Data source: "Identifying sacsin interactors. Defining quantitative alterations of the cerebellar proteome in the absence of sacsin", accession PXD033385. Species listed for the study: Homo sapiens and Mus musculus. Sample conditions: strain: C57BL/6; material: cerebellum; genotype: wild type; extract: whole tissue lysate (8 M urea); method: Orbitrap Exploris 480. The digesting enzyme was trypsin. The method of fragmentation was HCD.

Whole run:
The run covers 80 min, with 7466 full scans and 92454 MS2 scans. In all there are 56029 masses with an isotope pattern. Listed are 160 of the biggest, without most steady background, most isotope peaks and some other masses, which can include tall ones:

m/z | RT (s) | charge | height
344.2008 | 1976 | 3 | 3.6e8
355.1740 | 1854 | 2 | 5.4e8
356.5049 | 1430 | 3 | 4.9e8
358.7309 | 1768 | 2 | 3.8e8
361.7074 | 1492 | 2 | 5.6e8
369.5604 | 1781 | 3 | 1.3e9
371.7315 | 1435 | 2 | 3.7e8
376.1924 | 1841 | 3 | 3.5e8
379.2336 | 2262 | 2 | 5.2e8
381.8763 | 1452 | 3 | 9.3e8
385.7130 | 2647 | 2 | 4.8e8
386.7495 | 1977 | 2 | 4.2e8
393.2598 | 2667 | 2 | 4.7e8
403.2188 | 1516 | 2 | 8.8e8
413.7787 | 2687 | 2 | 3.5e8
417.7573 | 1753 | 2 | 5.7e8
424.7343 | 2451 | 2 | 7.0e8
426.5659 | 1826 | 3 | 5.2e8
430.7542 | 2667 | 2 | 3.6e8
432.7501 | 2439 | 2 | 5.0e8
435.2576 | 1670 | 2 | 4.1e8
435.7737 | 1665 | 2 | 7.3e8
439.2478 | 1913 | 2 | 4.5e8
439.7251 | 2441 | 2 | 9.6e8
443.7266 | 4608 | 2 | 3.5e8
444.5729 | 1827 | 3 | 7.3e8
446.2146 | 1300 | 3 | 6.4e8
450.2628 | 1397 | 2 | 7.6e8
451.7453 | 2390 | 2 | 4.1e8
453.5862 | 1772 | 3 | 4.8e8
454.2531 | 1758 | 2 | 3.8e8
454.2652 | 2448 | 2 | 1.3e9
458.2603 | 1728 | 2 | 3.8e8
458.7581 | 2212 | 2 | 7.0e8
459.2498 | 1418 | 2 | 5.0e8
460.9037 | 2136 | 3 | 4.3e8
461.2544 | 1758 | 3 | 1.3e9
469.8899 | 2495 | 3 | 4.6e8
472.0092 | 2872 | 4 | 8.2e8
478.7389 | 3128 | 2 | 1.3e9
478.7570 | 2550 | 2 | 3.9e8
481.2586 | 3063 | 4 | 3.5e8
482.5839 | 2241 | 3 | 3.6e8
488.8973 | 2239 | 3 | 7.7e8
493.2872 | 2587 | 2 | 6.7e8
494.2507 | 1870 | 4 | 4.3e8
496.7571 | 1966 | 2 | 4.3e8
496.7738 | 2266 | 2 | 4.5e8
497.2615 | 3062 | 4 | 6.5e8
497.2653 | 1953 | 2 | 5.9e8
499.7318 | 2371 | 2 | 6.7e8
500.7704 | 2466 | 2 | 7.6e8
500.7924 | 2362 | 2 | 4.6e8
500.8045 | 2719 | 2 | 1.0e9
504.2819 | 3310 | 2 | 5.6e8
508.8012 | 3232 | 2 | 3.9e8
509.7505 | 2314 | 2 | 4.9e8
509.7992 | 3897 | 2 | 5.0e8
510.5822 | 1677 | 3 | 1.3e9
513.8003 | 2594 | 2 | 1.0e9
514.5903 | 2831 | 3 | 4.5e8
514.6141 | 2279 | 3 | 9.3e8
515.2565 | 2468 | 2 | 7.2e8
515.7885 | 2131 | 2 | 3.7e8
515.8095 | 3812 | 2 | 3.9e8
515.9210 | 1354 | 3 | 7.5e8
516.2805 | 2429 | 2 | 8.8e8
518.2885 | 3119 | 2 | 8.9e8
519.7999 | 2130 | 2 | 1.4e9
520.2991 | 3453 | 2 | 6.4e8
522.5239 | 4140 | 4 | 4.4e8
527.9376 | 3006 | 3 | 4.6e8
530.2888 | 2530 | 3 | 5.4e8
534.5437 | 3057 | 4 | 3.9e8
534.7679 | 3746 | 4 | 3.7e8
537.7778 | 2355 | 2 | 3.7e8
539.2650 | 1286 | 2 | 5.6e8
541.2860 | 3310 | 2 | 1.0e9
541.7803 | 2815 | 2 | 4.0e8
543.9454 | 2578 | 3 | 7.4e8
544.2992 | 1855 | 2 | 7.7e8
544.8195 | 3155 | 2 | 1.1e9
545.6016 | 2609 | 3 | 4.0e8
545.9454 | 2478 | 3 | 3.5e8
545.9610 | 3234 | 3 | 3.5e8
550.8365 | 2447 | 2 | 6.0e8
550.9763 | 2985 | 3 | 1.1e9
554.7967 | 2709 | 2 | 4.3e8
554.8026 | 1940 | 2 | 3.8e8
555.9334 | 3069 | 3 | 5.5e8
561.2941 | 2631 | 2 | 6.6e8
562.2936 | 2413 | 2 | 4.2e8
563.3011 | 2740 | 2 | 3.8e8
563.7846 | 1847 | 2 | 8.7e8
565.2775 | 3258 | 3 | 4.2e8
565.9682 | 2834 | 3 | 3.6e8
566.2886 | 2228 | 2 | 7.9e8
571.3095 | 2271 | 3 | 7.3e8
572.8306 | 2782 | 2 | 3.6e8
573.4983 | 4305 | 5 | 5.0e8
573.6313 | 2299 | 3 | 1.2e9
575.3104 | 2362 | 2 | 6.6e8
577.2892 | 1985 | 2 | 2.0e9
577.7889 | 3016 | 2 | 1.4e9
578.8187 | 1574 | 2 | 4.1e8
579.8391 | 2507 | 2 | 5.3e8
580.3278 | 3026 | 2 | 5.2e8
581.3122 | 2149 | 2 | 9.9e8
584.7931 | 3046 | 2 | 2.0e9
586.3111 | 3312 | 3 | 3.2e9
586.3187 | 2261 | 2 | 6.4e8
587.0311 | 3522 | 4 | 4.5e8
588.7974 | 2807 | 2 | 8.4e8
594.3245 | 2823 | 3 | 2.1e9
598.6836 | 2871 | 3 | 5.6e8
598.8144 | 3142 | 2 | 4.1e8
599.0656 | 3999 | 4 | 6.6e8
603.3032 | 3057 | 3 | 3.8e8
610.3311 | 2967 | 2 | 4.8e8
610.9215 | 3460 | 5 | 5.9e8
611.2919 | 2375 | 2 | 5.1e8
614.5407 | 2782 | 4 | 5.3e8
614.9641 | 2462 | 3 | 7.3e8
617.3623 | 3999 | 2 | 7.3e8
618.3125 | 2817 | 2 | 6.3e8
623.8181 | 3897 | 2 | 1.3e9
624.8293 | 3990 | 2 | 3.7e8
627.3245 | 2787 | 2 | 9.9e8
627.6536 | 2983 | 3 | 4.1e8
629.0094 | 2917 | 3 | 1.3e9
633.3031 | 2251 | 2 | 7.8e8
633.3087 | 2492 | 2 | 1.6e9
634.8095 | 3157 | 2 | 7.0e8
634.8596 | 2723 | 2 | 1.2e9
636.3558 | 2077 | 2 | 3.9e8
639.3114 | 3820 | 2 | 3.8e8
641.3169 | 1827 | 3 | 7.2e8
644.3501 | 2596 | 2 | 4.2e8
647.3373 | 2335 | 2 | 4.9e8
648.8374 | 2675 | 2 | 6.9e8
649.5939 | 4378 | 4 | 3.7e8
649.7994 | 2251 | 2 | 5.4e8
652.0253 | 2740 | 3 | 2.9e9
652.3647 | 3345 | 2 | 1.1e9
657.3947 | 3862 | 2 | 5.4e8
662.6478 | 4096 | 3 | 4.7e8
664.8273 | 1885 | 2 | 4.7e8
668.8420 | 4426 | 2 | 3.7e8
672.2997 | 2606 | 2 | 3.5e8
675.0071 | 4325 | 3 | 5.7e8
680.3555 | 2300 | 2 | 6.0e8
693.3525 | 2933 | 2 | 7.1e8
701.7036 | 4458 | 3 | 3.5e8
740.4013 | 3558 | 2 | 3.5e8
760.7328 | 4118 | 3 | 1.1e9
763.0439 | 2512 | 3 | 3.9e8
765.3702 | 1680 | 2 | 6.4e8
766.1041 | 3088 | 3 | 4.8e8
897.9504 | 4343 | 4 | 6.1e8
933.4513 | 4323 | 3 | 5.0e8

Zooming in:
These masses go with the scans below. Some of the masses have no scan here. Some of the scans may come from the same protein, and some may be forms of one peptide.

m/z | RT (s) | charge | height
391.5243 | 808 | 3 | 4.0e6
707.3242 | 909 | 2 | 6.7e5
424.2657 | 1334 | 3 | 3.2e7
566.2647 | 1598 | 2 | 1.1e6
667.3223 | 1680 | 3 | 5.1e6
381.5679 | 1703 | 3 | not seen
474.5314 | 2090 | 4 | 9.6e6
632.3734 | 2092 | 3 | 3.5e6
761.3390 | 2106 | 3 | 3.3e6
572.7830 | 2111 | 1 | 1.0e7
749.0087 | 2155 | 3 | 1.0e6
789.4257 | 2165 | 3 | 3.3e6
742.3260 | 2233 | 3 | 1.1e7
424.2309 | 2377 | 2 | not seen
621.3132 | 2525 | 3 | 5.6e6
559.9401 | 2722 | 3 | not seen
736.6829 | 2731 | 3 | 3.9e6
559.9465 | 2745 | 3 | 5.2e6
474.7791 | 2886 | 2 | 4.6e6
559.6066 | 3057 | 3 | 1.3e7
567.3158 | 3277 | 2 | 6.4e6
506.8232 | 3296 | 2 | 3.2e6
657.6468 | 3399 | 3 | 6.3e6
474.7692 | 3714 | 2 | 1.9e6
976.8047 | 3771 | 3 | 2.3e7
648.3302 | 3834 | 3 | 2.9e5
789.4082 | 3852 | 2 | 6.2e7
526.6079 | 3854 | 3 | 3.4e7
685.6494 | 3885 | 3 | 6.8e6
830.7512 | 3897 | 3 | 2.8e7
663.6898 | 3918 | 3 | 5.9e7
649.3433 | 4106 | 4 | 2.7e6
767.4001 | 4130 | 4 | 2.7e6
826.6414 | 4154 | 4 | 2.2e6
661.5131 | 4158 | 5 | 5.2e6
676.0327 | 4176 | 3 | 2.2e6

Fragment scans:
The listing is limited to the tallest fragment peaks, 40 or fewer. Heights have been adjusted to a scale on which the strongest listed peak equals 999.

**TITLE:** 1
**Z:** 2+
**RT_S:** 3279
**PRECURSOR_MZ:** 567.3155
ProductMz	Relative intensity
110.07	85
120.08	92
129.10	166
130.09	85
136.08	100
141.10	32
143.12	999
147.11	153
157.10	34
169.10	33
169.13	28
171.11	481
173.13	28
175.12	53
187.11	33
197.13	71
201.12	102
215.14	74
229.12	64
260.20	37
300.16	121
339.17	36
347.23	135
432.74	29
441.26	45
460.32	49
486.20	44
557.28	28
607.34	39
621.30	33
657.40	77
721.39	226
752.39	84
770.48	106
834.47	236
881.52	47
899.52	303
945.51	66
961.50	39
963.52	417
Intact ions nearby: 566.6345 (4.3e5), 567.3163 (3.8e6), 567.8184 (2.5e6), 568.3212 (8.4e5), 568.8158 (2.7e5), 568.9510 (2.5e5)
Peak labels: 129.10: y1-H2O+, 130.09: y1-NH3+, 143.12: a2+, 147.11: y1+, 171.11: b2+, 173.13: internal-IS-CO, 201.12: internal-IS, 229.12: internal-VE, 260.20: y2+, 300.16: b3+, 347.23: y3+, 460.32: y4+, 607.34: y5+, 657.40: y6-CH4SO+, 721.39: y6+, 770.48: y7-CH4SO+, 834.47: y7+, 899.52: y8-CH4SO+, 945.51: y8-H2O+, 963.52: y8+
Best match: AVELNM(+15.99)ISLK
Match probability: 99%
From: Phosphoserine aminotransferase (Psat1, Q99K85)

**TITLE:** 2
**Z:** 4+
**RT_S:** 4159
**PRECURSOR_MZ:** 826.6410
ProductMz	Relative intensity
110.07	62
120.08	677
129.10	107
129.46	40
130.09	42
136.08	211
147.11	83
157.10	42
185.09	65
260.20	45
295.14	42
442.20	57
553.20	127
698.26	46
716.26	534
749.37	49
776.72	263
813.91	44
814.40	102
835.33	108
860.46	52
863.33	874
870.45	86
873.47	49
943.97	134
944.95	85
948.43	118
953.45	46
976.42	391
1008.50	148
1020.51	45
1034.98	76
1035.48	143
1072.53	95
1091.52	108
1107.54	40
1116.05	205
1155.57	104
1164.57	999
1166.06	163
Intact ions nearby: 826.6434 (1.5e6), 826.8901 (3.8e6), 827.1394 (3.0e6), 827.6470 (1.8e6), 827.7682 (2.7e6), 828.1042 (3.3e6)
Peak labels: 110.07: Imm-H, 120.08: Imm-F, 129.10: y1-H2O+, 130.09: y1-NH3+, 136.08: Imm-Y, 147.11: y1+, 157.10: internal-PS-CO, 185.09: internal-PS, 260.20: y2+, 442.20: internal-PSQE, 553.20: b6+, 698.26: b7-H2O+, 716.26: b7+, 749.37: y12++, 776.72: y19+++, 813.91: y13++, 814.40: y20+++, 863.33: b8+, 870.45: y14++, 873.47: y7+, 943.97: y15++, 948.43: a9+, 976.42: b9+, 1008.50: y16++, 1072.53: y17++, 1107.54: y18-NH3++, 1116.05: y18++, 1155.57: y19-H2O++, 1164.57: y19++
Best match: HGAGDDYFIPSQEFLEAERMHSLSYYLK
Match probability: 99%
From: SPARC-like protein 1 (Sparcl1, P70663)

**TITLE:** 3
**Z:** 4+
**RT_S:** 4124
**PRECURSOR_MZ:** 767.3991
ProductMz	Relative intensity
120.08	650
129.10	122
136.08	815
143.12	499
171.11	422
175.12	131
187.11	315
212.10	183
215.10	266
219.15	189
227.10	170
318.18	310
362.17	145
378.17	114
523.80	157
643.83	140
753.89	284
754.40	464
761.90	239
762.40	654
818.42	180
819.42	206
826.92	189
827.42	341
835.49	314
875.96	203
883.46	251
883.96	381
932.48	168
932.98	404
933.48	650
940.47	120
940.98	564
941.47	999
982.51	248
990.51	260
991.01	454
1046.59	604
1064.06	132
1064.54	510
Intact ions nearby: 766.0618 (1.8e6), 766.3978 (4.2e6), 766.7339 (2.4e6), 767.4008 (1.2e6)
Peak labels: 129.10: y1-H2O+, 136.08: Imm-Y, 187.11: a2+, 215.10: b2+, 378.17: b3+, 523.80: y9++, 835.49: y7+, 1046.59: y9+
Best match: DVYPEPPSRTPAPSPQTSLPNPITYLTK
Match probability: 60%
From: NADH dehydrogenase [ubiquinone] 1 beta subcomplex subunit 10 (Ndufb10, Q9DCS9), if the peptide is right

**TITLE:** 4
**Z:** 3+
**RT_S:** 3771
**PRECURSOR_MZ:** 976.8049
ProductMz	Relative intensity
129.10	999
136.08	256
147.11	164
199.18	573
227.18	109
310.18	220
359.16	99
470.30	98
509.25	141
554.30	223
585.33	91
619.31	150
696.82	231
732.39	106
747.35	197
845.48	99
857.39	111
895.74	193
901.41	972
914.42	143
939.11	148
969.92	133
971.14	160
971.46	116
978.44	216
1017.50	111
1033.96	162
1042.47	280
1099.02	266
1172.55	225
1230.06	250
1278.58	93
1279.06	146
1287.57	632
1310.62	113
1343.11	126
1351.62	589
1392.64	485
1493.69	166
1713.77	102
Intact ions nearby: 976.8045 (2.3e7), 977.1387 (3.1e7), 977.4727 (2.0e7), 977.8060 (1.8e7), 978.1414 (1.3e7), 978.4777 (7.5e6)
Peak labels: 129.10: y1-H2O+, 136.08: Imm-Y, 147.11: y1+, 199.18: a2+, 227.18: b2+, 310.18: y2+, 359.16: internal-KDD, 470.30: b4+, 509.25: y7++, 554.30: y4+, 585.33: b5+, 696.82: y10++, 732.39: b6+, 747.35: y11++, 845.48: b7+, 857.39: y13++, 901.41: y21+++, 914.42: y14++, 939.11: y22+++, 969.92: y15-NH3++, 971.14: precursor-NH3+++, 978.44: y15++, 1017.50: y7+, 1033.96: y16-NH3++, 1042.47: y16++, 1099.02: y17++, 1172.55: y18++, 1230.06: y19++, 1279.06: y20-NH3++, 1287.57: y20++, 1343.11: y21-NH3++, 1351.62: y21++, 1392.64: y10+, 1493.69: y11+, 1713.77: y13+
Best match: LIKDDFLQQNGYTPYDRFC(+57.02)PFYK
Match probability: 99%
From: V-type proton ATPase catalytic subunit A (Atp6v1a, P50516)

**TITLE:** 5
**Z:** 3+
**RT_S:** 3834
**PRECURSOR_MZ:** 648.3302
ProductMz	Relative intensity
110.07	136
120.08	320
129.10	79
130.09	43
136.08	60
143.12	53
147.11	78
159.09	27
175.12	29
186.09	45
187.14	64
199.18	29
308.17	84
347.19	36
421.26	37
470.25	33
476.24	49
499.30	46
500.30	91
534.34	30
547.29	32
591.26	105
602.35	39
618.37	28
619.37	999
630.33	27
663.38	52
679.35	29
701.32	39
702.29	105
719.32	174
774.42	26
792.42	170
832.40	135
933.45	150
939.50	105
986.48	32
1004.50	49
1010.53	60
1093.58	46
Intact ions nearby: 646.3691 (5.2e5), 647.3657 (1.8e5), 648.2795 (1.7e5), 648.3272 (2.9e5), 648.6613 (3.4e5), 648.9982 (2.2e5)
Peak labels: 110.07: Imm-H, 120.08: Imm-F, 129.10: y1-H2O+, 130.09: y1-NH3+, 143.12: a2+, 147.11: y1+, 308.17: b3+, 347.19: y3+, 421.26: b4+, 470.25: b8++, 476.24: y4+, 534.34: b5+, 547.29: b10-H2O++, 591.26: y5+, 663.38: b6+, 701.32: y6-H2O+, 702.29: y6-NH3+, 719.32: y6+, 774.42: b7-H2O+, 792.42: b7+, 832.40: y7+, 933.45: y8+, 939.50: b8+, 986.48: y9-H2O+, 1004.50: y9+, 1010.53: b9+, 1093.58: b10-H2O+
Best match: LGHILEEFATLQDEAEK
Match probability: 99%
From: N-alpha-acetyltransferase 35, NatC auxiliary subunit (Naa35, Q6PHQ8)

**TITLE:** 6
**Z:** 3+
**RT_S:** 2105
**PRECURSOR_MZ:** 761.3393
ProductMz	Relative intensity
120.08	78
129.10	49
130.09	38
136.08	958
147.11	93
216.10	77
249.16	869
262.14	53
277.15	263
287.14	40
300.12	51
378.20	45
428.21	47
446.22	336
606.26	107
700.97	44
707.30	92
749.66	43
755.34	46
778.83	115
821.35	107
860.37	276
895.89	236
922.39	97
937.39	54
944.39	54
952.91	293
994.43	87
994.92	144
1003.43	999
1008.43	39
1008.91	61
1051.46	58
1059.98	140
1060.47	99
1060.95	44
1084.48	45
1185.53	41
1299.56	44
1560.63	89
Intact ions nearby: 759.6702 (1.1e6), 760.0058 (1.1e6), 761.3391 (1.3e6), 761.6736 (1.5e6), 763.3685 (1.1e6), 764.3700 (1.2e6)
Peak labels: 120.08: Imm-F, 129.10: y1-H2O+, 130.09: y1-NH3+, 136.08: Imm-Y, 147.11: y1+, 216.10: internal-TN, 249.16: a2+, 262.14: y2+, 277.15: b2+, 287.14: internal-TNA, 300.12: internal-PSD, 378.20: b3+, 428.21: y4-H2O+, 446.22: y4+, 606.26: y5+, 707.30: y6+, 755.34: precursor-H2O+++, 778.83: y13++, 821.35: y7+, 860.37: y14++, 895.89: y15++, 922.39: y8+, 944.39: y16-NH3++, 952.91: y16++, 994.43: y17-H2O++, 994.92: y17-NH3++, 1003.43: y17++, 1051.46: y9-H2O+, 1059.98: y18++
Best match: YLTNAYSRDEFTNTC(+57.02)PSDK
Match probability: 99%
From: Chloride intracellular channel protein 4 (Clic4, Q9QYB1)

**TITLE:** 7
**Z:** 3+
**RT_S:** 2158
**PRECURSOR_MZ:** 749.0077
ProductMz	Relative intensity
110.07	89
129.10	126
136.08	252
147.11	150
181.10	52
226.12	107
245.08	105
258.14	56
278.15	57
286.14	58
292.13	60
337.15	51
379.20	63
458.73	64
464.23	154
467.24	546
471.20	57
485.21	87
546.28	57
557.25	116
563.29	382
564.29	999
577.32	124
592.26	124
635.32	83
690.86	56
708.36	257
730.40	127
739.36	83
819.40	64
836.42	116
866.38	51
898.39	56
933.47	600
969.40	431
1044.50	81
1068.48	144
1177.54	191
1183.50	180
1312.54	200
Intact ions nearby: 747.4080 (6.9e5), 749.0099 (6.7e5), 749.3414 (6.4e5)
Peak labels: 110.07: Imm-H, 129.10: y1-H2O+, 136.08: Imm-Y, 147.11: y1+, 226.12: internal-PQ, 245.08: internal-ED, 258.14: y2-H2O+, 286.14: internal-DAV, 292.13: b2+, 458.73: y8-NH3++, 464.23: y4+, 467.24: y8++, 485.21: b8++, 557.25: b4+, 577.32: y5+, 592.26: b10++, 708.36: y6+, 819.40: y7-NH3+, 836.42: y7+, 933.47: y8+, 969.40: b8+, 1044.50: y9-H2O+, 1068.48: b9+, 1177.54: y10+, 1183.50: b10+, 1312.54: b11+
Best match: YQQHPEDAVDEPQMLTSEK
Match probability: 99%
From: DNA (cytosine-5)-methyltransferase 1 (Dnmt1, P13864)

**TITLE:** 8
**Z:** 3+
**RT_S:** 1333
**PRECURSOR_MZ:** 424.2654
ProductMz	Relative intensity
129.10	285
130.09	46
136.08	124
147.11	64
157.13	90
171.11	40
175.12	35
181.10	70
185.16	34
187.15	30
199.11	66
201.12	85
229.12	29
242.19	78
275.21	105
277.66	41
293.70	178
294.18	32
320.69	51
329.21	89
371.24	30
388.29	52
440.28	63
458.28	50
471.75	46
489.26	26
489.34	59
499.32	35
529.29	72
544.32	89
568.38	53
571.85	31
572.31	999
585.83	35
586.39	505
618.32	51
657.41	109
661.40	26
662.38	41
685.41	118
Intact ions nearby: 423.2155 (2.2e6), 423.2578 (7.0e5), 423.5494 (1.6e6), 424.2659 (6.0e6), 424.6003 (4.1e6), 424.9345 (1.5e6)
Peak labels: 129.10: y1-H2O+, 130.09: y1-NH3+, 147.11: y1+, 171.11: internal-PT-CO, 181.10: internal-PT-H2O, 199.11: internal-PT, 201.12: internal-IS, 242.19: internal-IK, 275.21: y2+, 277.66: b5-H2O++, 293.70: y5++, 371.24: b3+, 388.29: y3+, 489.34: y4+, 544.32: a5+, 568.38: y5-H2O+, 572.31: b5+, 586.39: y5+
Best match: TRISNIPTIKK
Match probability: 99%
From: Glutathione S-transferase A4 (Gsta4, P24472)

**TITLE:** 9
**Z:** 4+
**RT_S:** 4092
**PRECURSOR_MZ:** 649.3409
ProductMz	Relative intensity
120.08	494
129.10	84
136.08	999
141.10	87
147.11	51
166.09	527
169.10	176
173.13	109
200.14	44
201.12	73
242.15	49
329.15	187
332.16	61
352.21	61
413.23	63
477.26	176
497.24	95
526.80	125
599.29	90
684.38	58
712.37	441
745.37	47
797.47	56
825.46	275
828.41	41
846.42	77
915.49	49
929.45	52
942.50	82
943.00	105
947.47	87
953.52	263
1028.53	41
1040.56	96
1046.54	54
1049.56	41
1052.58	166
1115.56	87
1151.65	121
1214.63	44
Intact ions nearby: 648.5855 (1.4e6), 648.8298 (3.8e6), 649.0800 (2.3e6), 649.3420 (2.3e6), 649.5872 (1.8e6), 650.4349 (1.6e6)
Peak labels: 120.08: Imm-F, 136.08: Imm-Y, 141.10: internal-PA-CO, 166.09: y1+, 169.10: internal-PA, 173.13: internal-SL-CO, 201.12: internal-SL, 242.15: internal-IQ, 329.15: y2+, 332.16: internal-PAY, 413.23: b8++, 477.26: b9++, 497.24: y4+, 526.80: b10++, 599.29: b6+, 684.38: a7+, 712.37: b7+, 825.46: b8+, 942.50: b18++, 943.00: b18++ isotope, 953.52: b9+, 1040.56: b20-H2O++, 1049.56: b20++, 1052.58: b10+, 1151.65: b11+
Best match: RPNSGSLIQVVTTDGKTELTPAYF
Match probability: 90%
From: Dihydropteridine reductase (Qdpr, Q8BVI4)

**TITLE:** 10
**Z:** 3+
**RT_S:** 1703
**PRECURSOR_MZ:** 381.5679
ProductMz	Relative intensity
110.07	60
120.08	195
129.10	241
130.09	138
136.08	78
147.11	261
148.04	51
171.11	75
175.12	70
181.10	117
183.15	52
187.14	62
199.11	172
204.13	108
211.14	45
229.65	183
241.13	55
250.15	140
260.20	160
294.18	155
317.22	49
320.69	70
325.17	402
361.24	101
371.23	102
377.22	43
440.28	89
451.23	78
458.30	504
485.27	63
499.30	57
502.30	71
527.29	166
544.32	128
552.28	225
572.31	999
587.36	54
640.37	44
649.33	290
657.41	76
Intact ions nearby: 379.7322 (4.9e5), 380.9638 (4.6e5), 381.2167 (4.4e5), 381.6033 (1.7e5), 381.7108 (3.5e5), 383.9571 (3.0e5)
Relative to scan 8, this peptide measures about 128.09 Da lighter. The peaks in common include scan 8's b5+ and y1+. Shifted by that mass, divided by the ion's charge: that scan's y3+ to 260.20 (y2+ here), y4+ to 361.24 (y3+ here), y5+ to 458.30 (y4+ here), y5++ to 229.65 (y4++ here).
Peak labels: 129.10: y1-H2O+, 130.09: y1-NH3+, 147.11: y1+, 171.11: internal-PT-CO, 181.10: internal-PT-H2O, 183.15: internal-IP-CO, 199.11: internal-PT, 211.14: internal-IP, 229.65: y4++, 241.13: b2-NH3+, 260.20: y2+, 361.24: y3+, 440.28: y4-H2O+, 458.30: y4+, 544.32: a5+, 572.31: b5+
Best match: TRISNIPTIK
Match probability: 99%
From: Glutathione S-transferase A4 (Gsta4, P24472)

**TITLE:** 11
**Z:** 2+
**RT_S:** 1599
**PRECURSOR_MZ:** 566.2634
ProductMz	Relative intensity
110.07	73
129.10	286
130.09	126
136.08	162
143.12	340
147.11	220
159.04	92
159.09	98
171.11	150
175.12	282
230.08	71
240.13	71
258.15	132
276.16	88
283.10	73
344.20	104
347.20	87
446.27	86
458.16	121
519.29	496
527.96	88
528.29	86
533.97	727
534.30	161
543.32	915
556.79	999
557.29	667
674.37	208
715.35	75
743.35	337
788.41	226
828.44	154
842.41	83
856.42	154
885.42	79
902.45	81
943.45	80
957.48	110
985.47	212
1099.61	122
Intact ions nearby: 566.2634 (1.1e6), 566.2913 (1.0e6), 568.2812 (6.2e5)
Peak labels: 159.04: b1+, 175.12: y1+, 230.08: b2+, 347.20: y3+, 446.27: y4+, 458.16: b4+, 543.32: y5+, 674.37: y6+, 788.41: y7+, 885.42: y8-NH3+, 902.45: y8+
Best match: (+43.01)-DANNMPVTAR
Match probability: 90%
From: a variant or close relative of Peroxiredoxin-6 (Prdx6, O08709)

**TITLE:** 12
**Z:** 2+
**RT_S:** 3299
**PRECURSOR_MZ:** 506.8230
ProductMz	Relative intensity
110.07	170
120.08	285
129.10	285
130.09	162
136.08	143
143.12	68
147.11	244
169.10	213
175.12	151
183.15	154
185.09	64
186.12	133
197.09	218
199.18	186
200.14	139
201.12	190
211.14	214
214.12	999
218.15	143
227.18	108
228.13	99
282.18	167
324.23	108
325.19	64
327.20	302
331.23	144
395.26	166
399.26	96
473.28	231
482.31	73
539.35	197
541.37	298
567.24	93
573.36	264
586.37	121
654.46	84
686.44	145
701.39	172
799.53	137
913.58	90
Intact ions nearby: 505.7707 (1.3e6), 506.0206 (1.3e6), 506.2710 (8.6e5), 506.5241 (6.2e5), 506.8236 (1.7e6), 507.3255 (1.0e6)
Peak labels: 129.10: a1+, 130.09: y1-NH3+, 147.11: y1+, 186.12: a2+, 214.12: b2+, 327.20: b3+, 573.36: y5+, 686.44: y6+, 799.53: y7+
Best match: (+43.01)-LGLLEALLK
Match probability: 85%
From: THO complex subunit 2 (Thoc2, B1AZI6)

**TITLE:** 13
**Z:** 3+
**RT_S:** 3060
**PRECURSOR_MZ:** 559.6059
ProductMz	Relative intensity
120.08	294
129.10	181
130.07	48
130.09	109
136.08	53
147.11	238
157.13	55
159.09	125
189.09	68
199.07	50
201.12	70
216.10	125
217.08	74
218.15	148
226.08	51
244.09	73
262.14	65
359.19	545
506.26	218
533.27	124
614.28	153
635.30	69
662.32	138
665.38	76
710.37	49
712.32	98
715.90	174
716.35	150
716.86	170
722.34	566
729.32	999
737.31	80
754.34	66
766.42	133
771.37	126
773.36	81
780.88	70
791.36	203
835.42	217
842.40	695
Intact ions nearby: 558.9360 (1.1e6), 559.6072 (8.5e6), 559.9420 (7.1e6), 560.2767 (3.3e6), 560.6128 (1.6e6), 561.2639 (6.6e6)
Peak labels: 120.08: Imm-F, 129.10: y1-H2O+, 130.09: y1-NH3+, 147.11: y1+, 189.09: internal-SE-CO, 199.07: internal-SE-H2O, 201.12: internal-IS, 217.08: internal-SE, 262.14: y2+, 359.19: y3+, 506.26: y4+, 614.28: b5+, 635.30: y5+, 722.34: y6+, 729.32: b6+, 835.42: y7+, 842.40: b7+
Best match: DRINDDLISEFPDK
Match probability: 99%
From: Disks large homolog 2 (Dlg2, Q91XM9) (or a close relative)

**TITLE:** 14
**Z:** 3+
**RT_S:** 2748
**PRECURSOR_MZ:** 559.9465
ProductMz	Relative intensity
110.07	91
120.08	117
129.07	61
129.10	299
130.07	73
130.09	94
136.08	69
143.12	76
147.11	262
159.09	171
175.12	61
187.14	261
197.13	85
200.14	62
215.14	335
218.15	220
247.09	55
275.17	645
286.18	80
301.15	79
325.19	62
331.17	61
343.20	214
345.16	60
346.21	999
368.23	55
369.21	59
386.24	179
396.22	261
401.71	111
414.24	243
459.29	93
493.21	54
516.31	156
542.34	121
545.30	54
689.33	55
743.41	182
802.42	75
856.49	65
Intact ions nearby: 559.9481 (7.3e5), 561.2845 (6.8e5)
Peak labels: 110.07: Imm-H, 129.10: y1-H2O+, 130.09: y1-NH3+, 147.11: y1+, 159.09: Imm-W, 743.41: y7+, 856.49: y8+
Best match: QSMWTSTISSHLATK
Match probability: 60%
From: Dihydropteridine reductase (Qdpr, Q8BVI4), if the peptide is right

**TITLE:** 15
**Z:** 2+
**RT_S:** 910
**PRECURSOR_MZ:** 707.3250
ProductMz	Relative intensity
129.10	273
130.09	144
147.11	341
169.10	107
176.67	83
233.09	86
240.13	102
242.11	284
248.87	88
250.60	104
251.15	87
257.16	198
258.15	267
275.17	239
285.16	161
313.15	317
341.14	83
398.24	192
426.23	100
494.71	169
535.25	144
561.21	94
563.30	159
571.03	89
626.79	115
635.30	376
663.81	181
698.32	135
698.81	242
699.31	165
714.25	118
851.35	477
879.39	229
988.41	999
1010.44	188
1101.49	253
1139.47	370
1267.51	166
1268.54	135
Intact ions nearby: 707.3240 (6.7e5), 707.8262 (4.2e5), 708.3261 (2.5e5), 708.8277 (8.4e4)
Peak labels: 129.10: y1-H2O+, 130.09: y1-NH3+, 147.11: y1+, 169.10: internal-PA, 242.11: b3+, 257.16: y2-H2O+, 258.15: y2-NH3+, 275.17: y2+, 285.16: a4+, 313.15: b4+, 398.24: a5+, 426.23: b5+, 494.71: y8++, 535.25: y4+, 563.30: b6+, 626.79: y11-NH3++, 635.30: y11++, 663.81: y12++, 698.32: precursor-H2O++, 698.81: precursor-NH3++, 851.35: y7+, 879.39: b9+, 988.41: y8+, 1010.44: b10+, 1101.49: y9+, 1139.47: b11+
Best match: SGPALHNSDMEQK
Match probability: 99%
From: Protein phosphatase 1 regulatory subunit 17 (Ppp1r17, Q9Z2E4)

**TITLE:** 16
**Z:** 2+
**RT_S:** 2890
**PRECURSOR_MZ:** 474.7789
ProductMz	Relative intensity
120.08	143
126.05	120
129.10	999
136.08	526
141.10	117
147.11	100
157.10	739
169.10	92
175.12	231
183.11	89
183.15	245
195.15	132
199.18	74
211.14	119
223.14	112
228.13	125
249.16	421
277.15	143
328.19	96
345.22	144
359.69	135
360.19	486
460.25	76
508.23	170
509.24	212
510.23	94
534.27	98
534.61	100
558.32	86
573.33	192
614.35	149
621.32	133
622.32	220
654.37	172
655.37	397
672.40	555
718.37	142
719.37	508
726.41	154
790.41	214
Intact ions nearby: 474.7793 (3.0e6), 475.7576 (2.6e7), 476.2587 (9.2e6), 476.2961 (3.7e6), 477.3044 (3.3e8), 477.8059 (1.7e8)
Peak labels: 136.08: Imm-Y, 175.12: y1+, 249.16: a2+, 277.15: b2+, 345.22: y3+, 460.25: y4+, 573.33: y5+, 655.37: y6-NH3+, 672.40: y6+
Best match: YIVIDGLR
Match probability: 99%
From: Volume-regulated anion channel subunit LRRC8A (Lrrc8a, Q80WG5)

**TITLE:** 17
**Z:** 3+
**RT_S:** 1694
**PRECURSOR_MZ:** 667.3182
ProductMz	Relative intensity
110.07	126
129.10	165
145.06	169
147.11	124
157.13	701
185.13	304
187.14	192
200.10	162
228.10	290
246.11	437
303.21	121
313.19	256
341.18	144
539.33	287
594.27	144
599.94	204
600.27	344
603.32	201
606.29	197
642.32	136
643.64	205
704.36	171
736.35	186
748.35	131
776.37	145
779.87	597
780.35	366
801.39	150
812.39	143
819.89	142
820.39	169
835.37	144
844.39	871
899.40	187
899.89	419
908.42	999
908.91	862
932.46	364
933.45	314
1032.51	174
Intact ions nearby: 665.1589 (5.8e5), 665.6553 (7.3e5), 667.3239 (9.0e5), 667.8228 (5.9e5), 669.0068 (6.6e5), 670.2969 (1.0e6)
Peak labels: 110.07: Imm-H, 157.13: a2+, 185.13: b2+, 313.19: b3+, 643.64: y16+++, 736.35: y12++, 776.37: y7+, 779.87: y13++, 835.37: b14++, 844.39: y14++, 899.89: y15-NH3++, 908.42: y15++
Best match: ALQESSHREWGQEMVGR
Match probability: 90%
From: Synaptic vesicle 2-related protein (Svop, Q8BFT9)

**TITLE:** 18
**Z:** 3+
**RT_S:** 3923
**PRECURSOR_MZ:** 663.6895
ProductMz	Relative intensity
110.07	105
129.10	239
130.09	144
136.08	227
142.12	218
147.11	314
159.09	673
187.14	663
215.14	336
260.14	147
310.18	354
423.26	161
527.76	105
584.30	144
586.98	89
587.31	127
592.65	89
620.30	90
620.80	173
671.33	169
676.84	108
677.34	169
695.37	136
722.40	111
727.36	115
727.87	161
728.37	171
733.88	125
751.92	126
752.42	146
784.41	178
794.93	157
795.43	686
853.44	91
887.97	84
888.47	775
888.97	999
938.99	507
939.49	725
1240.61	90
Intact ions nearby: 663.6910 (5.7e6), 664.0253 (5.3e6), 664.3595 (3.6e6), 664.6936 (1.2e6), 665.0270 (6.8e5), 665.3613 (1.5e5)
Peak labels: 110.07: Imm-H, 129.10: y1-H2O+, 130.09: y1-NH3+, 136.08: Imm-Y, 147.11: y1+, 159.09: Imm-W, 187.14: a2+, 215.14: b2+, 310.18: y2+, 423.26: y3+, 722.40: y6+, 727.36: b12++, 727.87: b12++ isotope, 728.37: b12++ 2nd isotope, 794.93: y13++, 853.44: y7+, 887.97: y14++
Best match: ITWSIIREHMGEILYK
Match probability: 99%
From: V-type proton ATPase catalytic subunit A (Atp6v1a, P50516)

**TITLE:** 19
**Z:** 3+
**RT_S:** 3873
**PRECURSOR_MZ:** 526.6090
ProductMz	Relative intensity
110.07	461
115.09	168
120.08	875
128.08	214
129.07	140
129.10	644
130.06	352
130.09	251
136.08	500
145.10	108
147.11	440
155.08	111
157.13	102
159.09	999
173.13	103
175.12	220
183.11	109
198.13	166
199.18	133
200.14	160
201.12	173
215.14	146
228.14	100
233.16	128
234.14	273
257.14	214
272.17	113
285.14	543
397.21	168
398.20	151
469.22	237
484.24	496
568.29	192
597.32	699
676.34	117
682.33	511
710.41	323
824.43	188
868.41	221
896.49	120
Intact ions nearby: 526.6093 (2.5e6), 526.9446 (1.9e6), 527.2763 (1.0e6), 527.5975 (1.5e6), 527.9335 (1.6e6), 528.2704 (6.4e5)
Peak labels: 110.07: Imm-H, 120.08: Imm-F, 129.10: y1-H2O+, 130.09: y1-NH3+, 136.08: Imm-Y, 147.11: y1+, 159.09: Imm-W, 173.13: internal-IS-CO, 183.11: internal-IS-H2O, 201.12: internal-IS, 234.14: y2+, 257.14: a2+, 285.14: b2+, 397.21: y3+, 398.20: internal-PSVN, 469.22: b4+, 484.24: y4+, 568.29: b5+, 597.32: y5+, 682.33: b6+, 710.41: y6+, 868.41: b7+, 896.49: y7+
Best match: HFPSVNWLISYSK
Match probability: 99%
From: V-type proton ATPase catalytic subunit A (Atp6v1a, P50516)

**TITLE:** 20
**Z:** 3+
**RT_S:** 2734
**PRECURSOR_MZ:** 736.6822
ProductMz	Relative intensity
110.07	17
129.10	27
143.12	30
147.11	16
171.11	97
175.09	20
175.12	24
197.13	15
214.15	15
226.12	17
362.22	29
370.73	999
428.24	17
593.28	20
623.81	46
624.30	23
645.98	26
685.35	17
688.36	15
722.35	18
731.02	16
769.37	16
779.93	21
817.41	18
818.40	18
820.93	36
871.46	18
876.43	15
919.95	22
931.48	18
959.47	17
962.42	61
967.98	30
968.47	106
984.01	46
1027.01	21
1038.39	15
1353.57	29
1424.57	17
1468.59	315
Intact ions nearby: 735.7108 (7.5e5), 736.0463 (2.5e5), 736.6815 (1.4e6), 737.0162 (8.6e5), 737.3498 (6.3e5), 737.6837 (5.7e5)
Peak labels: 143.12: internal-LG-CO, 171.11: internal-LG, 175.12: y1+, 362.22: y7-NH3++, 370.73: y7++, 428.24: y8++, 623.81: y11++, 962.42: b8+, 1353.57: b11+, 1468.59: b12+
Best match: TTLDRMEDFEDDPRALGAR
Match probability: 60%
From: WD repeat-containing protein 13 (Wdr13, Q91V09), if the peptide is right

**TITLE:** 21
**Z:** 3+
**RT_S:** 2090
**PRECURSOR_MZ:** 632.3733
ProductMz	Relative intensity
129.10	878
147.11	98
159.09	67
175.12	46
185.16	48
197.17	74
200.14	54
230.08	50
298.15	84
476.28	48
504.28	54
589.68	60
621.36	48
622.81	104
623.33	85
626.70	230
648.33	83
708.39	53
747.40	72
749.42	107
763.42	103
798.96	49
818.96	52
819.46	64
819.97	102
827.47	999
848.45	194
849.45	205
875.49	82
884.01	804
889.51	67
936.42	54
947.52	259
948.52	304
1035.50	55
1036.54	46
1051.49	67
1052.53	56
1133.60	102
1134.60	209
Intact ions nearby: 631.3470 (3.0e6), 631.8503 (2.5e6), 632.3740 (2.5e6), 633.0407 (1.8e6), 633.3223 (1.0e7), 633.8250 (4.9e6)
Peak labels: 129.10: y1-H2O+, 147.11: y1+, 589.68: y15+++, 626.70: precursor-NH3+++, 749.42: y12++, 798.96: y13++, 818.96: y14-NH3++, 819.46: y14-NH3++ isotope, 819.97: y14-NH3++ 2nd isotope, 827.47: y14++, 875.49: y15-NH3++, 884.01: y15++
Best match: KLGVSIREELLRPQEK
Match probability: 90%
From: Na(+)/H(+) exchange regulatory cofactor NHE-RF1 (Nherf1, P70441)
Likely also present: KWVTVGDTSLR/2 at m/z 631.35, with 175.12: y1+, 476.28: y4+, 648.33: y6+, 747.40: y7+, 848.45: y8+, 947.52: y9+, 1133.60: y10+

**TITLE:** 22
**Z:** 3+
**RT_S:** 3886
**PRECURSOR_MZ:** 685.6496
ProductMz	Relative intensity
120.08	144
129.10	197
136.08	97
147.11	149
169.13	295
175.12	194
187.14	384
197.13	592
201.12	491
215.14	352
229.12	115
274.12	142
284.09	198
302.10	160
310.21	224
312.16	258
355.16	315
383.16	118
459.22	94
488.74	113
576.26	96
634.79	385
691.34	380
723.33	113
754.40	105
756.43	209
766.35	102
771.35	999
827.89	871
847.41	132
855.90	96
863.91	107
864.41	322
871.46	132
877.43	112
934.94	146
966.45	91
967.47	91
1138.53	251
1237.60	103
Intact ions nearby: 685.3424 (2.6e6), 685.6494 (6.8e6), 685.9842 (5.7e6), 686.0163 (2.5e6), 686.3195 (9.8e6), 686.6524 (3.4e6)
Peak labels: 136.08: Imm-Y, 175.12: y1+, 284.09: b3-H2O+, 302.10: b3+, 383.16: b4-H2O+, 488.74: y7++, 634.79: y9++, 691.34: y10++, 771.35: y11++, 827.89: y12++, 877.43: y13++, 934.94: y14++
Best match: EGDVLC(+57.02)IYEAEMQWRR
Match probability: 99%
From: NADH dehydrogenase [ubiquinone] 1 beta subcomplex subunit 10 (Ndufb10, Q9DCS9)

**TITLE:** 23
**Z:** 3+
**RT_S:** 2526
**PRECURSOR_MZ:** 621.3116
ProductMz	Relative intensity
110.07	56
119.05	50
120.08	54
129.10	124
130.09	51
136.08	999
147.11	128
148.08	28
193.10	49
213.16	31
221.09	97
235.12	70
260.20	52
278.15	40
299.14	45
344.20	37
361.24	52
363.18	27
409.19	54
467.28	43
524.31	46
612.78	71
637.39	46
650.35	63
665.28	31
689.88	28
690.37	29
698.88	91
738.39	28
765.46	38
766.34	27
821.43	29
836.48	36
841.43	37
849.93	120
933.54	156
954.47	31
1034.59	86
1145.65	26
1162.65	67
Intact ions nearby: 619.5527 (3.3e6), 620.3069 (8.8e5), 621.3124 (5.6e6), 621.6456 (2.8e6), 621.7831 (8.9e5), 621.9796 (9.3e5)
Peak labels: 110.07: Imm-H, 129.10: y1-H2O+, 130.09: y1-NH3+, 136.08: Imm-Y, 147.11: y1+, 193.10: a2+, 221.09: b2+, 235.12: internal-PH, 260.20: y2+, 361.24: y3+, 363.18: internal-PHQ, 467.28: y8++, 524.31: y4+, 637.39: y5+, 650.35: y11++, 689.88: y12-H2O++, 690.37: y12-NH3++, 698.88: y12++, 765.46: y6+, 821.43: y14++, 836.48: y7+, 841.43: y15-NH3++, 849.93: y15++, 933.54: y8+, 1034.59: y9+, 1162.65: y10+
Best match: YGMNPHQTPAQLYTLK
Match probability: 90%
From: Bifunctional purine biosynthesis protein ATIC (Atic, Q9CWJ9)

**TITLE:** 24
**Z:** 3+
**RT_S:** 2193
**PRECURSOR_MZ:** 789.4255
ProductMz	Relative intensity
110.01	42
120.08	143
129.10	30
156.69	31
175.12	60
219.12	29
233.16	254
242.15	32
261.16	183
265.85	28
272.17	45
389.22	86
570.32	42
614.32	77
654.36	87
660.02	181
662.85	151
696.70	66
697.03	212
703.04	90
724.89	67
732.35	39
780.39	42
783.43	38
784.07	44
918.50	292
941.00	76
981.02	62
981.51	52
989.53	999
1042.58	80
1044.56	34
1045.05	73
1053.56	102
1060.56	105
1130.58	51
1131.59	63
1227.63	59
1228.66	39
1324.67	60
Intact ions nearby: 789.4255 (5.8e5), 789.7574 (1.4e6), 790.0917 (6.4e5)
Peak labels: 120.08: Imm-F, 175.12: y1+, 233.16: a2+, 242.15: internal-LQ, 261.16: b2+, 389.22: b3+, 570.32: b10++, 614.32: y11++, 660.02: y18+++, 662.85: y12++, 724.89: b13++, 783.43: precursor-H2O+++, 918.50: y8+, 941.00: y17++, 981.02: y18-NH3++, 989.53: y18++, 1042.58: b9+, 1044.56: y19-H2O++, 1045.05: y19-NH3++, 1053.56: y19++, 1130.58: y10+, 1131.59: y10+ isotope, 1227.63: y11+, 1324.67: y12+
Best match: FLQPGSQRKPPPDGPYVEVVR
Match probability: 90%
From: Glutathione S-transferase A4 (Gsta4, P24472)

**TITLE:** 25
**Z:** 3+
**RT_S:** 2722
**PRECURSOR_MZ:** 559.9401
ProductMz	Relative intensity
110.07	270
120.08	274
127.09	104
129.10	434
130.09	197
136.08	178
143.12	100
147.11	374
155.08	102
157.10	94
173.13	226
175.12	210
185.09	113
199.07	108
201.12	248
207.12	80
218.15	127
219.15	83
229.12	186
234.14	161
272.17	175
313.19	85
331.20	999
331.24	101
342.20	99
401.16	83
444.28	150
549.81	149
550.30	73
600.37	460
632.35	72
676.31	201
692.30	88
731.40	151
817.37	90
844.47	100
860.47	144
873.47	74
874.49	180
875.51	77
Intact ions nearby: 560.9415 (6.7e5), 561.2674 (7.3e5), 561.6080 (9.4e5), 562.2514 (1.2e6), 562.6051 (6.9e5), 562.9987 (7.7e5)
Peak labels: 129.10: y1-H2O+, 130.09: y1-NH3+, 147.11: y1+, 157.10: y3-H2O++, 173.13: a2+, 185.09: internal-PS, 201.12: b2+, 229.12: internal-LD, 234.14: y2+, 313.19: y3-H2O+, 331.20: y3+, 401.16: internal-LDGD, 444.28: y4+, 600.37: y6+, 731.40: y7+, 817.37: b8+
Best match: VTLDGDSEEMGVIPSK as its M+1 isotope
Match probability: 99%
From: Disks large homolog 2 (Dlg2, Q91XM9)

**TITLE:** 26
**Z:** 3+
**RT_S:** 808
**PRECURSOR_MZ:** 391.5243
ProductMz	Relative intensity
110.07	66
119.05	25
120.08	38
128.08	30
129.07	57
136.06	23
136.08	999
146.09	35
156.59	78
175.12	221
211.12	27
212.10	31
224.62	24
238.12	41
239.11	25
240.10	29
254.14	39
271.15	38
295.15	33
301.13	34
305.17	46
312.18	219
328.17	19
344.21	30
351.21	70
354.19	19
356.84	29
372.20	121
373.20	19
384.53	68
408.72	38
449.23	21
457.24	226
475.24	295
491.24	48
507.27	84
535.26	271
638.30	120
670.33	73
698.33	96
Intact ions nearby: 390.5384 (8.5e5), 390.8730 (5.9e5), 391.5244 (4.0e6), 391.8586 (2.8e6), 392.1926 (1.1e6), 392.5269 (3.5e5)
Peak labels: 110.07: Imm-H, 136.08: Imm-Y, 156.59: y2++, 175.12: y1+, 238.12: y3++, 271.15: b2+, 295.15: y2-NH3+, 301.13: internal-YH, 312.18: y2+, 344.21: a3+, 354.19: b3-H2O+, 372.20: b3+, 475.24: y3+, 507.27: a4+, 535.26: b4+, 638.30: y4+, 670.33: a5+, 698.33: b5+
Best match: NRTYYYHR
Match probability: 99%
From: NADH dehydrogenase [ubiquinone] 1 beta subcomplex subunit 10 (Ndufb10, Q9DCS9)

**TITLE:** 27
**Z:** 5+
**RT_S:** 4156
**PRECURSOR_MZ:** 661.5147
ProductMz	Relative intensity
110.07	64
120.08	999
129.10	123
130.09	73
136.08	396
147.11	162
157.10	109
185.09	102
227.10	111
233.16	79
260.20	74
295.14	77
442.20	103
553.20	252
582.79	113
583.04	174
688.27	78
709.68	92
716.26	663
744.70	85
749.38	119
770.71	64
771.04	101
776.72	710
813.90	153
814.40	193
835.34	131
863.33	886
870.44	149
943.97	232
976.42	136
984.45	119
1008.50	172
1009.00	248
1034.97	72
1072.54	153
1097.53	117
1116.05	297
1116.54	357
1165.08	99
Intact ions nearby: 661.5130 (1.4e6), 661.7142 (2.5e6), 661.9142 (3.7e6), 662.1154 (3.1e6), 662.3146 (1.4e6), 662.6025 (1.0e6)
Same neutral mass as scan 2, in a different charge state and at about the same time. Shared peaks include scan 2's y13++, y14++, y15++, y16++, y17++, y18++, y19+++ and y20+++.
Peak labels: 110.07: Imm-H, 120.08: Imm-F, 129.10: y1-H2O+, 130.09: y1-NH3+, 136.08: Imm-Y, 147.11: y1+, 157.10: internal-PS-CO, 185.09: internal-PS, 260.20: y2+, 442.20: internal-PSQE, 553.20: b6+, 688.27: a7+, 716.26: b7+, 749.38: y12++, 776.72: y19+++, 813.90: y13++, 814.40: y20+++, 835.34: a8+, 863.33: b8+, 870.44: y14++, 943.97: y15++, 976.42: b9+, 1008.50: y16++, 1009.00: y16++ isotope, 1072.54: y17++, 1116.05: y18++
Best match: HGAGDDYFIPSQEFLEAERMHSLSYYLK
Match probability: 90%
From: SPARC-like protein 1 (Sparcl1, P70663)

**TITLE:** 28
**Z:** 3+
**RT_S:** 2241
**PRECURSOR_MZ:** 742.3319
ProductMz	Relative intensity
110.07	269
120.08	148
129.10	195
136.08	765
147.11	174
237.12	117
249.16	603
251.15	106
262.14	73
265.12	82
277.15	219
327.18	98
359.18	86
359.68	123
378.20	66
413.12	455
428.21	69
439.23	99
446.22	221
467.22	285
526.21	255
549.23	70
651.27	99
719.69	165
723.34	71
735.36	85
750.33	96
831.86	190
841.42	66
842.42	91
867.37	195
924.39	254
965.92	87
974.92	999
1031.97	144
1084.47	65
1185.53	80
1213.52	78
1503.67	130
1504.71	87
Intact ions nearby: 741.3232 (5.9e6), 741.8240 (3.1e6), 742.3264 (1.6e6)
Compared with scan 6, the neutral mass is about 57.02 Da lighter. The peaks in common include that scan's b2+, b3+, y1+, y2+ and y4+. Shifted by that mass, divided by the ion's charge: that scan's y5+ to 549.23, y13++ to 750.33, y14++ to 831.86, y15++ to 867.37, y16++ to 924.39.
Peak labels: 120.08: Imm-F, 129.10: y1-H2O+, 136.08: Imm-Y, 147.11: y1+, 249.16: a2+, 262.14: y2+, 277.15: b2+, 378.20: b3+, 428.21: y4-H2O+, 446.22: y4+, 549.23: y5+, 750.33: y13++, 831.86: y14++, 867.37: y15++, 924.39: y16++, 965.92: y17-H2O++, 974.92: y17++
Best match: YLTNAYSRDEFTNTCPSDK
Match probability: 99%
From: Chloride intracellular channel protein 4 (Clic4, Q9QYB1)

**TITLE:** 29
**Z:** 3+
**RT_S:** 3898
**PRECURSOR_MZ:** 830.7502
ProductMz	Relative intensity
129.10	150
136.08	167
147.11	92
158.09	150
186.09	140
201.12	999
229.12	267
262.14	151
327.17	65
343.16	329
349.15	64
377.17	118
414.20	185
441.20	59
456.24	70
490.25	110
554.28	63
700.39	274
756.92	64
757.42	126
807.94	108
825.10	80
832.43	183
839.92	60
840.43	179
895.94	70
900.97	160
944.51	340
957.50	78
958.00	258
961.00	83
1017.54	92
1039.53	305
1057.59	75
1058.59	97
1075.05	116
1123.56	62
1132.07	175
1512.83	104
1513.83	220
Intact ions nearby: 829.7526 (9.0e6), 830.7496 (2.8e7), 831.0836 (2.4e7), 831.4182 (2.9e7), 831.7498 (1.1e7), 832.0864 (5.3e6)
Peak labels: 129.10: y1-H2O+, 136.08: Imm-Y, 147.11: y1+, 158.09: internal-NA-CO, 186.09: internal-NA, 201.12: a2+, 229.12: b2+, 262.14: y2+, 343.16: b3+, 349.15: internal-NAY, 377.17: y3+, 414.20: b4+, 456.24: internal-PTEK, 490.25: y4+, 554.28: internal-PIIDD, 700.39: y6+, 756.92: y13++, 944.51: y8+, 957.50: y17++, 1057.59: y9+, 1058.59: y9+ isotope, 1512.83: y13+
Best match: DINAYNGETPTEKLPFPIIDDK
Match probability: 99%
From: Peroxiredoxin-6 (Prdx6, O08709)

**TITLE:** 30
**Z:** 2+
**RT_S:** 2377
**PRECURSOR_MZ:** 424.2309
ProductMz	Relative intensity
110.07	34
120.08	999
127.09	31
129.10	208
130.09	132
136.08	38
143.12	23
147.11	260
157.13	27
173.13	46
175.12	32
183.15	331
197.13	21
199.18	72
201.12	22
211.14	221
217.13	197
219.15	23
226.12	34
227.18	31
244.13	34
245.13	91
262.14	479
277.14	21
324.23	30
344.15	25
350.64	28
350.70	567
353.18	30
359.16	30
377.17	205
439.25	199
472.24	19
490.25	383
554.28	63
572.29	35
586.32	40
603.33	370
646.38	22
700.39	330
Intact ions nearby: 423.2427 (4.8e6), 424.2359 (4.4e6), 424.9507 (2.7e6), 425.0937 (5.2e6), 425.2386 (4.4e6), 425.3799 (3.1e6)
Against scan 29, the neutral mass is about 1642.78 Da lighter. The peaks in common include that scan's y1+, y2+, y3+, y4+ and y6+.
Peak labels: 120.08: Imm-F, 129.10: y1-H2O+, 130.09: y1-NH3+, 147.11: y1+, 183.15: internal-PI-CO, 199.18: internal-II-CO, 211.14: internal-PI, 217.13: a2+, 227.18: internal-II, 244.13: y2-H2O+, 245.13: b2+, 262.14: y2+, 324.23: internal-PII, 344.15: internal-IDD, 350.70: y6++, 377.17: y3+, 439.25: internal-PIID, 472.24: y4-H2O+, 490.25: y4+, 554.28: internal-PIIDD, 586.32: b5+, 603.33: y5+, 700.39: y6+
Best match: FPIIDDK
Match probability: 99%
From: Peroxiredoxin-6 (Prdx6, O08709)

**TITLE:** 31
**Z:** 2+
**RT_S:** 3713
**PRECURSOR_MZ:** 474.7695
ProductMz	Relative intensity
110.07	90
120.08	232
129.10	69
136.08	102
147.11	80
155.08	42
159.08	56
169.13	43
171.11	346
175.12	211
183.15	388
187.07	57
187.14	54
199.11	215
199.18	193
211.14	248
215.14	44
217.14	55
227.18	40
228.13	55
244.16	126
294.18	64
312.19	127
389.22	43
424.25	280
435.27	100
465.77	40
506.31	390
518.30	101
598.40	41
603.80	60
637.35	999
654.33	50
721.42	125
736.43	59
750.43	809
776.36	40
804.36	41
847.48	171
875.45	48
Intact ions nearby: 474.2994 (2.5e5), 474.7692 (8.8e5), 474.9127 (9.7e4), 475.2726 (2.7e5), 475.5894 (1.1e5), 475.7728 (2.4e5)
Peak labels: 120.08: Imm-F, 171.11: a2+, 175.12: y1+, 183.15: internal-PL-CO, 199.11: b2+, 211.14: internal-PL, 294.18: b3-H2O+, 312.19: b3+, 424.25: y7++, 435.27: y3+, 465.77: precursor-H2O++, 506.31: y4+, 637.35: y5+, 750.43: y6+, 847.48: y7+
Best match: TPLMAFLR
Match probability: 99%
From: Breast carcinoma-amplified sequence 1 homolog (Bcas1, Q80YN3)

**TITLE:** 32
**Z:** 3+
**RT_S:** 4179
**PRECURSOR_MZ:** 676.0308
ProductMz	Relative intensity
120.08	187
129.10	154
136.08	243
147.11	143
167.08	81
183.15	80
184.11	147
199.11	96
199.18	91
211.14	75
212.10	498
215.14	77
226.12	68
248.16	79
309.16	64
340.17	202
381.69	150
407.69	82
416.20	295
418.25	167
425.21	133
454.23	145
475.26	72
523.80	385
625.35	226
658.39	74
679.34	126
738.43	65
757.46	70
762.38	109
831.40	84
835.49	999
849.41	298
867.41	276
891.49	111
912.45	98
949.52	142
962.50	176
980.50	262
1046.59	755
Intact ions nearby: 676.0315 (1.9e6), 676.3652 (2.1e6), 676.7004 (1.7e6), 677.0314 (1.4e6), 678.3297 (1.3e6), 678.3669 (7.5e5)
Peak labels: 129.10: y1-H2O+, 136.08: Imm-Y, 147.11: y1+, 183.15: internal-LP-CO, 184.11: internal-PN-CO, 199.11: b2+, 211.14: internal-LP, 212.10: internal-PN, 215.14: internal-IT, 226.12: internal-PQ, 248.16: y2+, 309.16: internal-PNP, 418.25: y7++, 454.23: b5+, 475.26: internal-PITY, 523.80: y9++, 625.35: y5+, 679.34: b7+, 738.43: y6+, 762.38: b8-H2O+, 835.49: y7+, 849.41: b9-H2O+, 962.50: b10-H2O+, 980.50: b10+, 1046.59: y9+
Best match: TPAPSPQTSLPNPITYLTK
Match probability: 98%
From: NADH dehydrogenase [ubiquinone] 1 beta subcomplex subunit 10 (Ndufb10, Q9DCS9)

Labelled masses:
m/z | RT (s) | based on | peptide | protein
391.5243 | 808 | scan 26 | NRTYYYHR | Ndufb10
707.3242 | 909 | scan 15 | SGPALHNSDMEQK | Ppp1r17
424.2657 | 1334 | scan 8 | TRISNIPTIKK | Gsta4
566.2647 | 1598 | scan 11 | (+43.01)-DANNMPVTAR | a variant or close relative of Prdx6
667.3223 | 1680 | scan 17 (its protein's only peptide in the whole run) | ALQESSHREWGQEMVGR | Svop (rests on one peptide)
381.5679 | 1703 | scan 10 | TRISNIPTIK | Gsta4
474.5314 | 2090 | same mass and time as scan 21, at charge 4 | KLGVSIREELLRPQEK | Nherf1
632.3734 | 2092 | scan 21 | KLGVSIREELLRPQEK | Nherf1
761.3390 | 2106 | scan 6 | YLTNAYSRDEFTNTC(+57.02)PSDK | Clic4
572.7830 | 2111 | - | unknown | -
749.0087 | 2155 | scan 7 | YQQHPEDAVDEPQMLTSEK | Dnmt1
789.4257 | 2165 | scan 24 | FLQPGSQRKPPPDGPYVEVVR | Gsta4
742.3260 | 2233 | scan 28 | YLTNAYSRDEFTNTCPSDK | Clic4
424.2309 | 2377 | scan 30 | FPIIDDK | Prdx6
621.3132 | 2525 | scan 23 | YGMNPHQTPAQLYTLK | Atic
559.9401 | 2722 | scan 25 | VTLDGDSEEMGVIPSK as its M+1 isotope | Dlg2
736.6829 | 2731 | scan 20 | TTLDRMEDFEDDPRALGAR (uncertain) | Wdr13, if the peptide is right
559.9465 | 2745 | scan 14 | QSMWTSTISSHLATK (uncertain) | Qdpr, if the peptide is right
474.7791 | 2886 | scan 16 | YIVIDGLR | Lrrc8a
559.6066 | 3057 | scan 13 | DRINDDLISEFPDK | Dlg2 (or a close relative)
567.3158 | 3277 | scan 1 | AVELNM(+15.99)ISLK | Psat1
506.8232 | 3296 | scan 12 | (+43.01)-LGLLEALLK | Thoc2
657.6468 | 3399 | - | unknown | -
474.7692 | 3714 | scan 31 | TPLMAFLR | Bcas1
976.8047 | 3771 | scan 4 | LIKDDFLQQNGYTPYDRFC(+57.02)PFYK | Atp6v1a
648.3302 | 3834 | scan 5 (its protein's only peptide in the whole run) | LGHILEEFATLQDEAEK | Naa35 (rests on one peptide)
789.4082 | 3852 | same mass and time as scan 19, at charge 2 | HFPSVNWLISYSK | Atp6v1a
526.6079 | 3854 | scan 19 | HFPSVNWLISYSK | Atp6v1a
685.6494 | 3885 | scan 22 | EGDVLC(+57.02)IYEAEMQWRR | Ndufb10
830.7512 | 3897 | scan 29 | DINAYNGETPTEKLPFPIIDDK | Prdx6
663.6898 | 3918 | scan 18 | ITWSIIREHMGEILYK | Atp6v1a
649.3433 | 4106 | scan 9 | RPNSGSLIQVVTTDGKTELTPAYF | Qdpr
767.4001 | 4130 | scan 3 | DVYPEPPSRTPAPSPQTSLPNPITYLTK (uncertain) | Ndufb10, if the peptide is right
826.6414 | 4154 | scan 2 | HGAGDDYFIPSQEFLEAERMHSLSYYLK | Sparcl1
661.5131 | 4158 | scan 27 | HGAGDDYFIPSQEFLEAERMHSLSYYLK | Sparcl1
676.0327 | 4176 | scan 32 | TPAPSPQTSLPNPITYLTK | Ndufb10

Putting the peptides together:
- Scans 4, 18 and 19: 3 peptides of V-type proton ATPase catalytic subunit A (Atp6v1a, P50516). These scans cover residues 444-456, 514-536 and 565-580 of its 617 residues.
- Scans 8, 10 and 24: 3 peptides of Glutathione S-transferase A4 (Gsta4, P24472). These scans cover residues 186-217 of its 222 residues.
- Scans 11, 29 and 30: 3 peptides of Peroxiredoxin-6 (Prdx6, O08709) or of its close relatives.
- Scans 13 and 25: 2 peptides of Disks large homolog 2 (Dlg2, Q91XM9). These scans cover residues 584-599 and 673-686 of its 852 residues. 1 of the peptides could also come from a close relative.
- Scans 22, 26 and 32: 3 peptides of NADH dehydrogenase [ubiquinone] 1 beta subcomplex subunit 10 (Ndufb10, Q9DCS9). These scans cover residues 17-35, 59-66 and 79-94 of its 176 residues. Scan 3 may belong here too.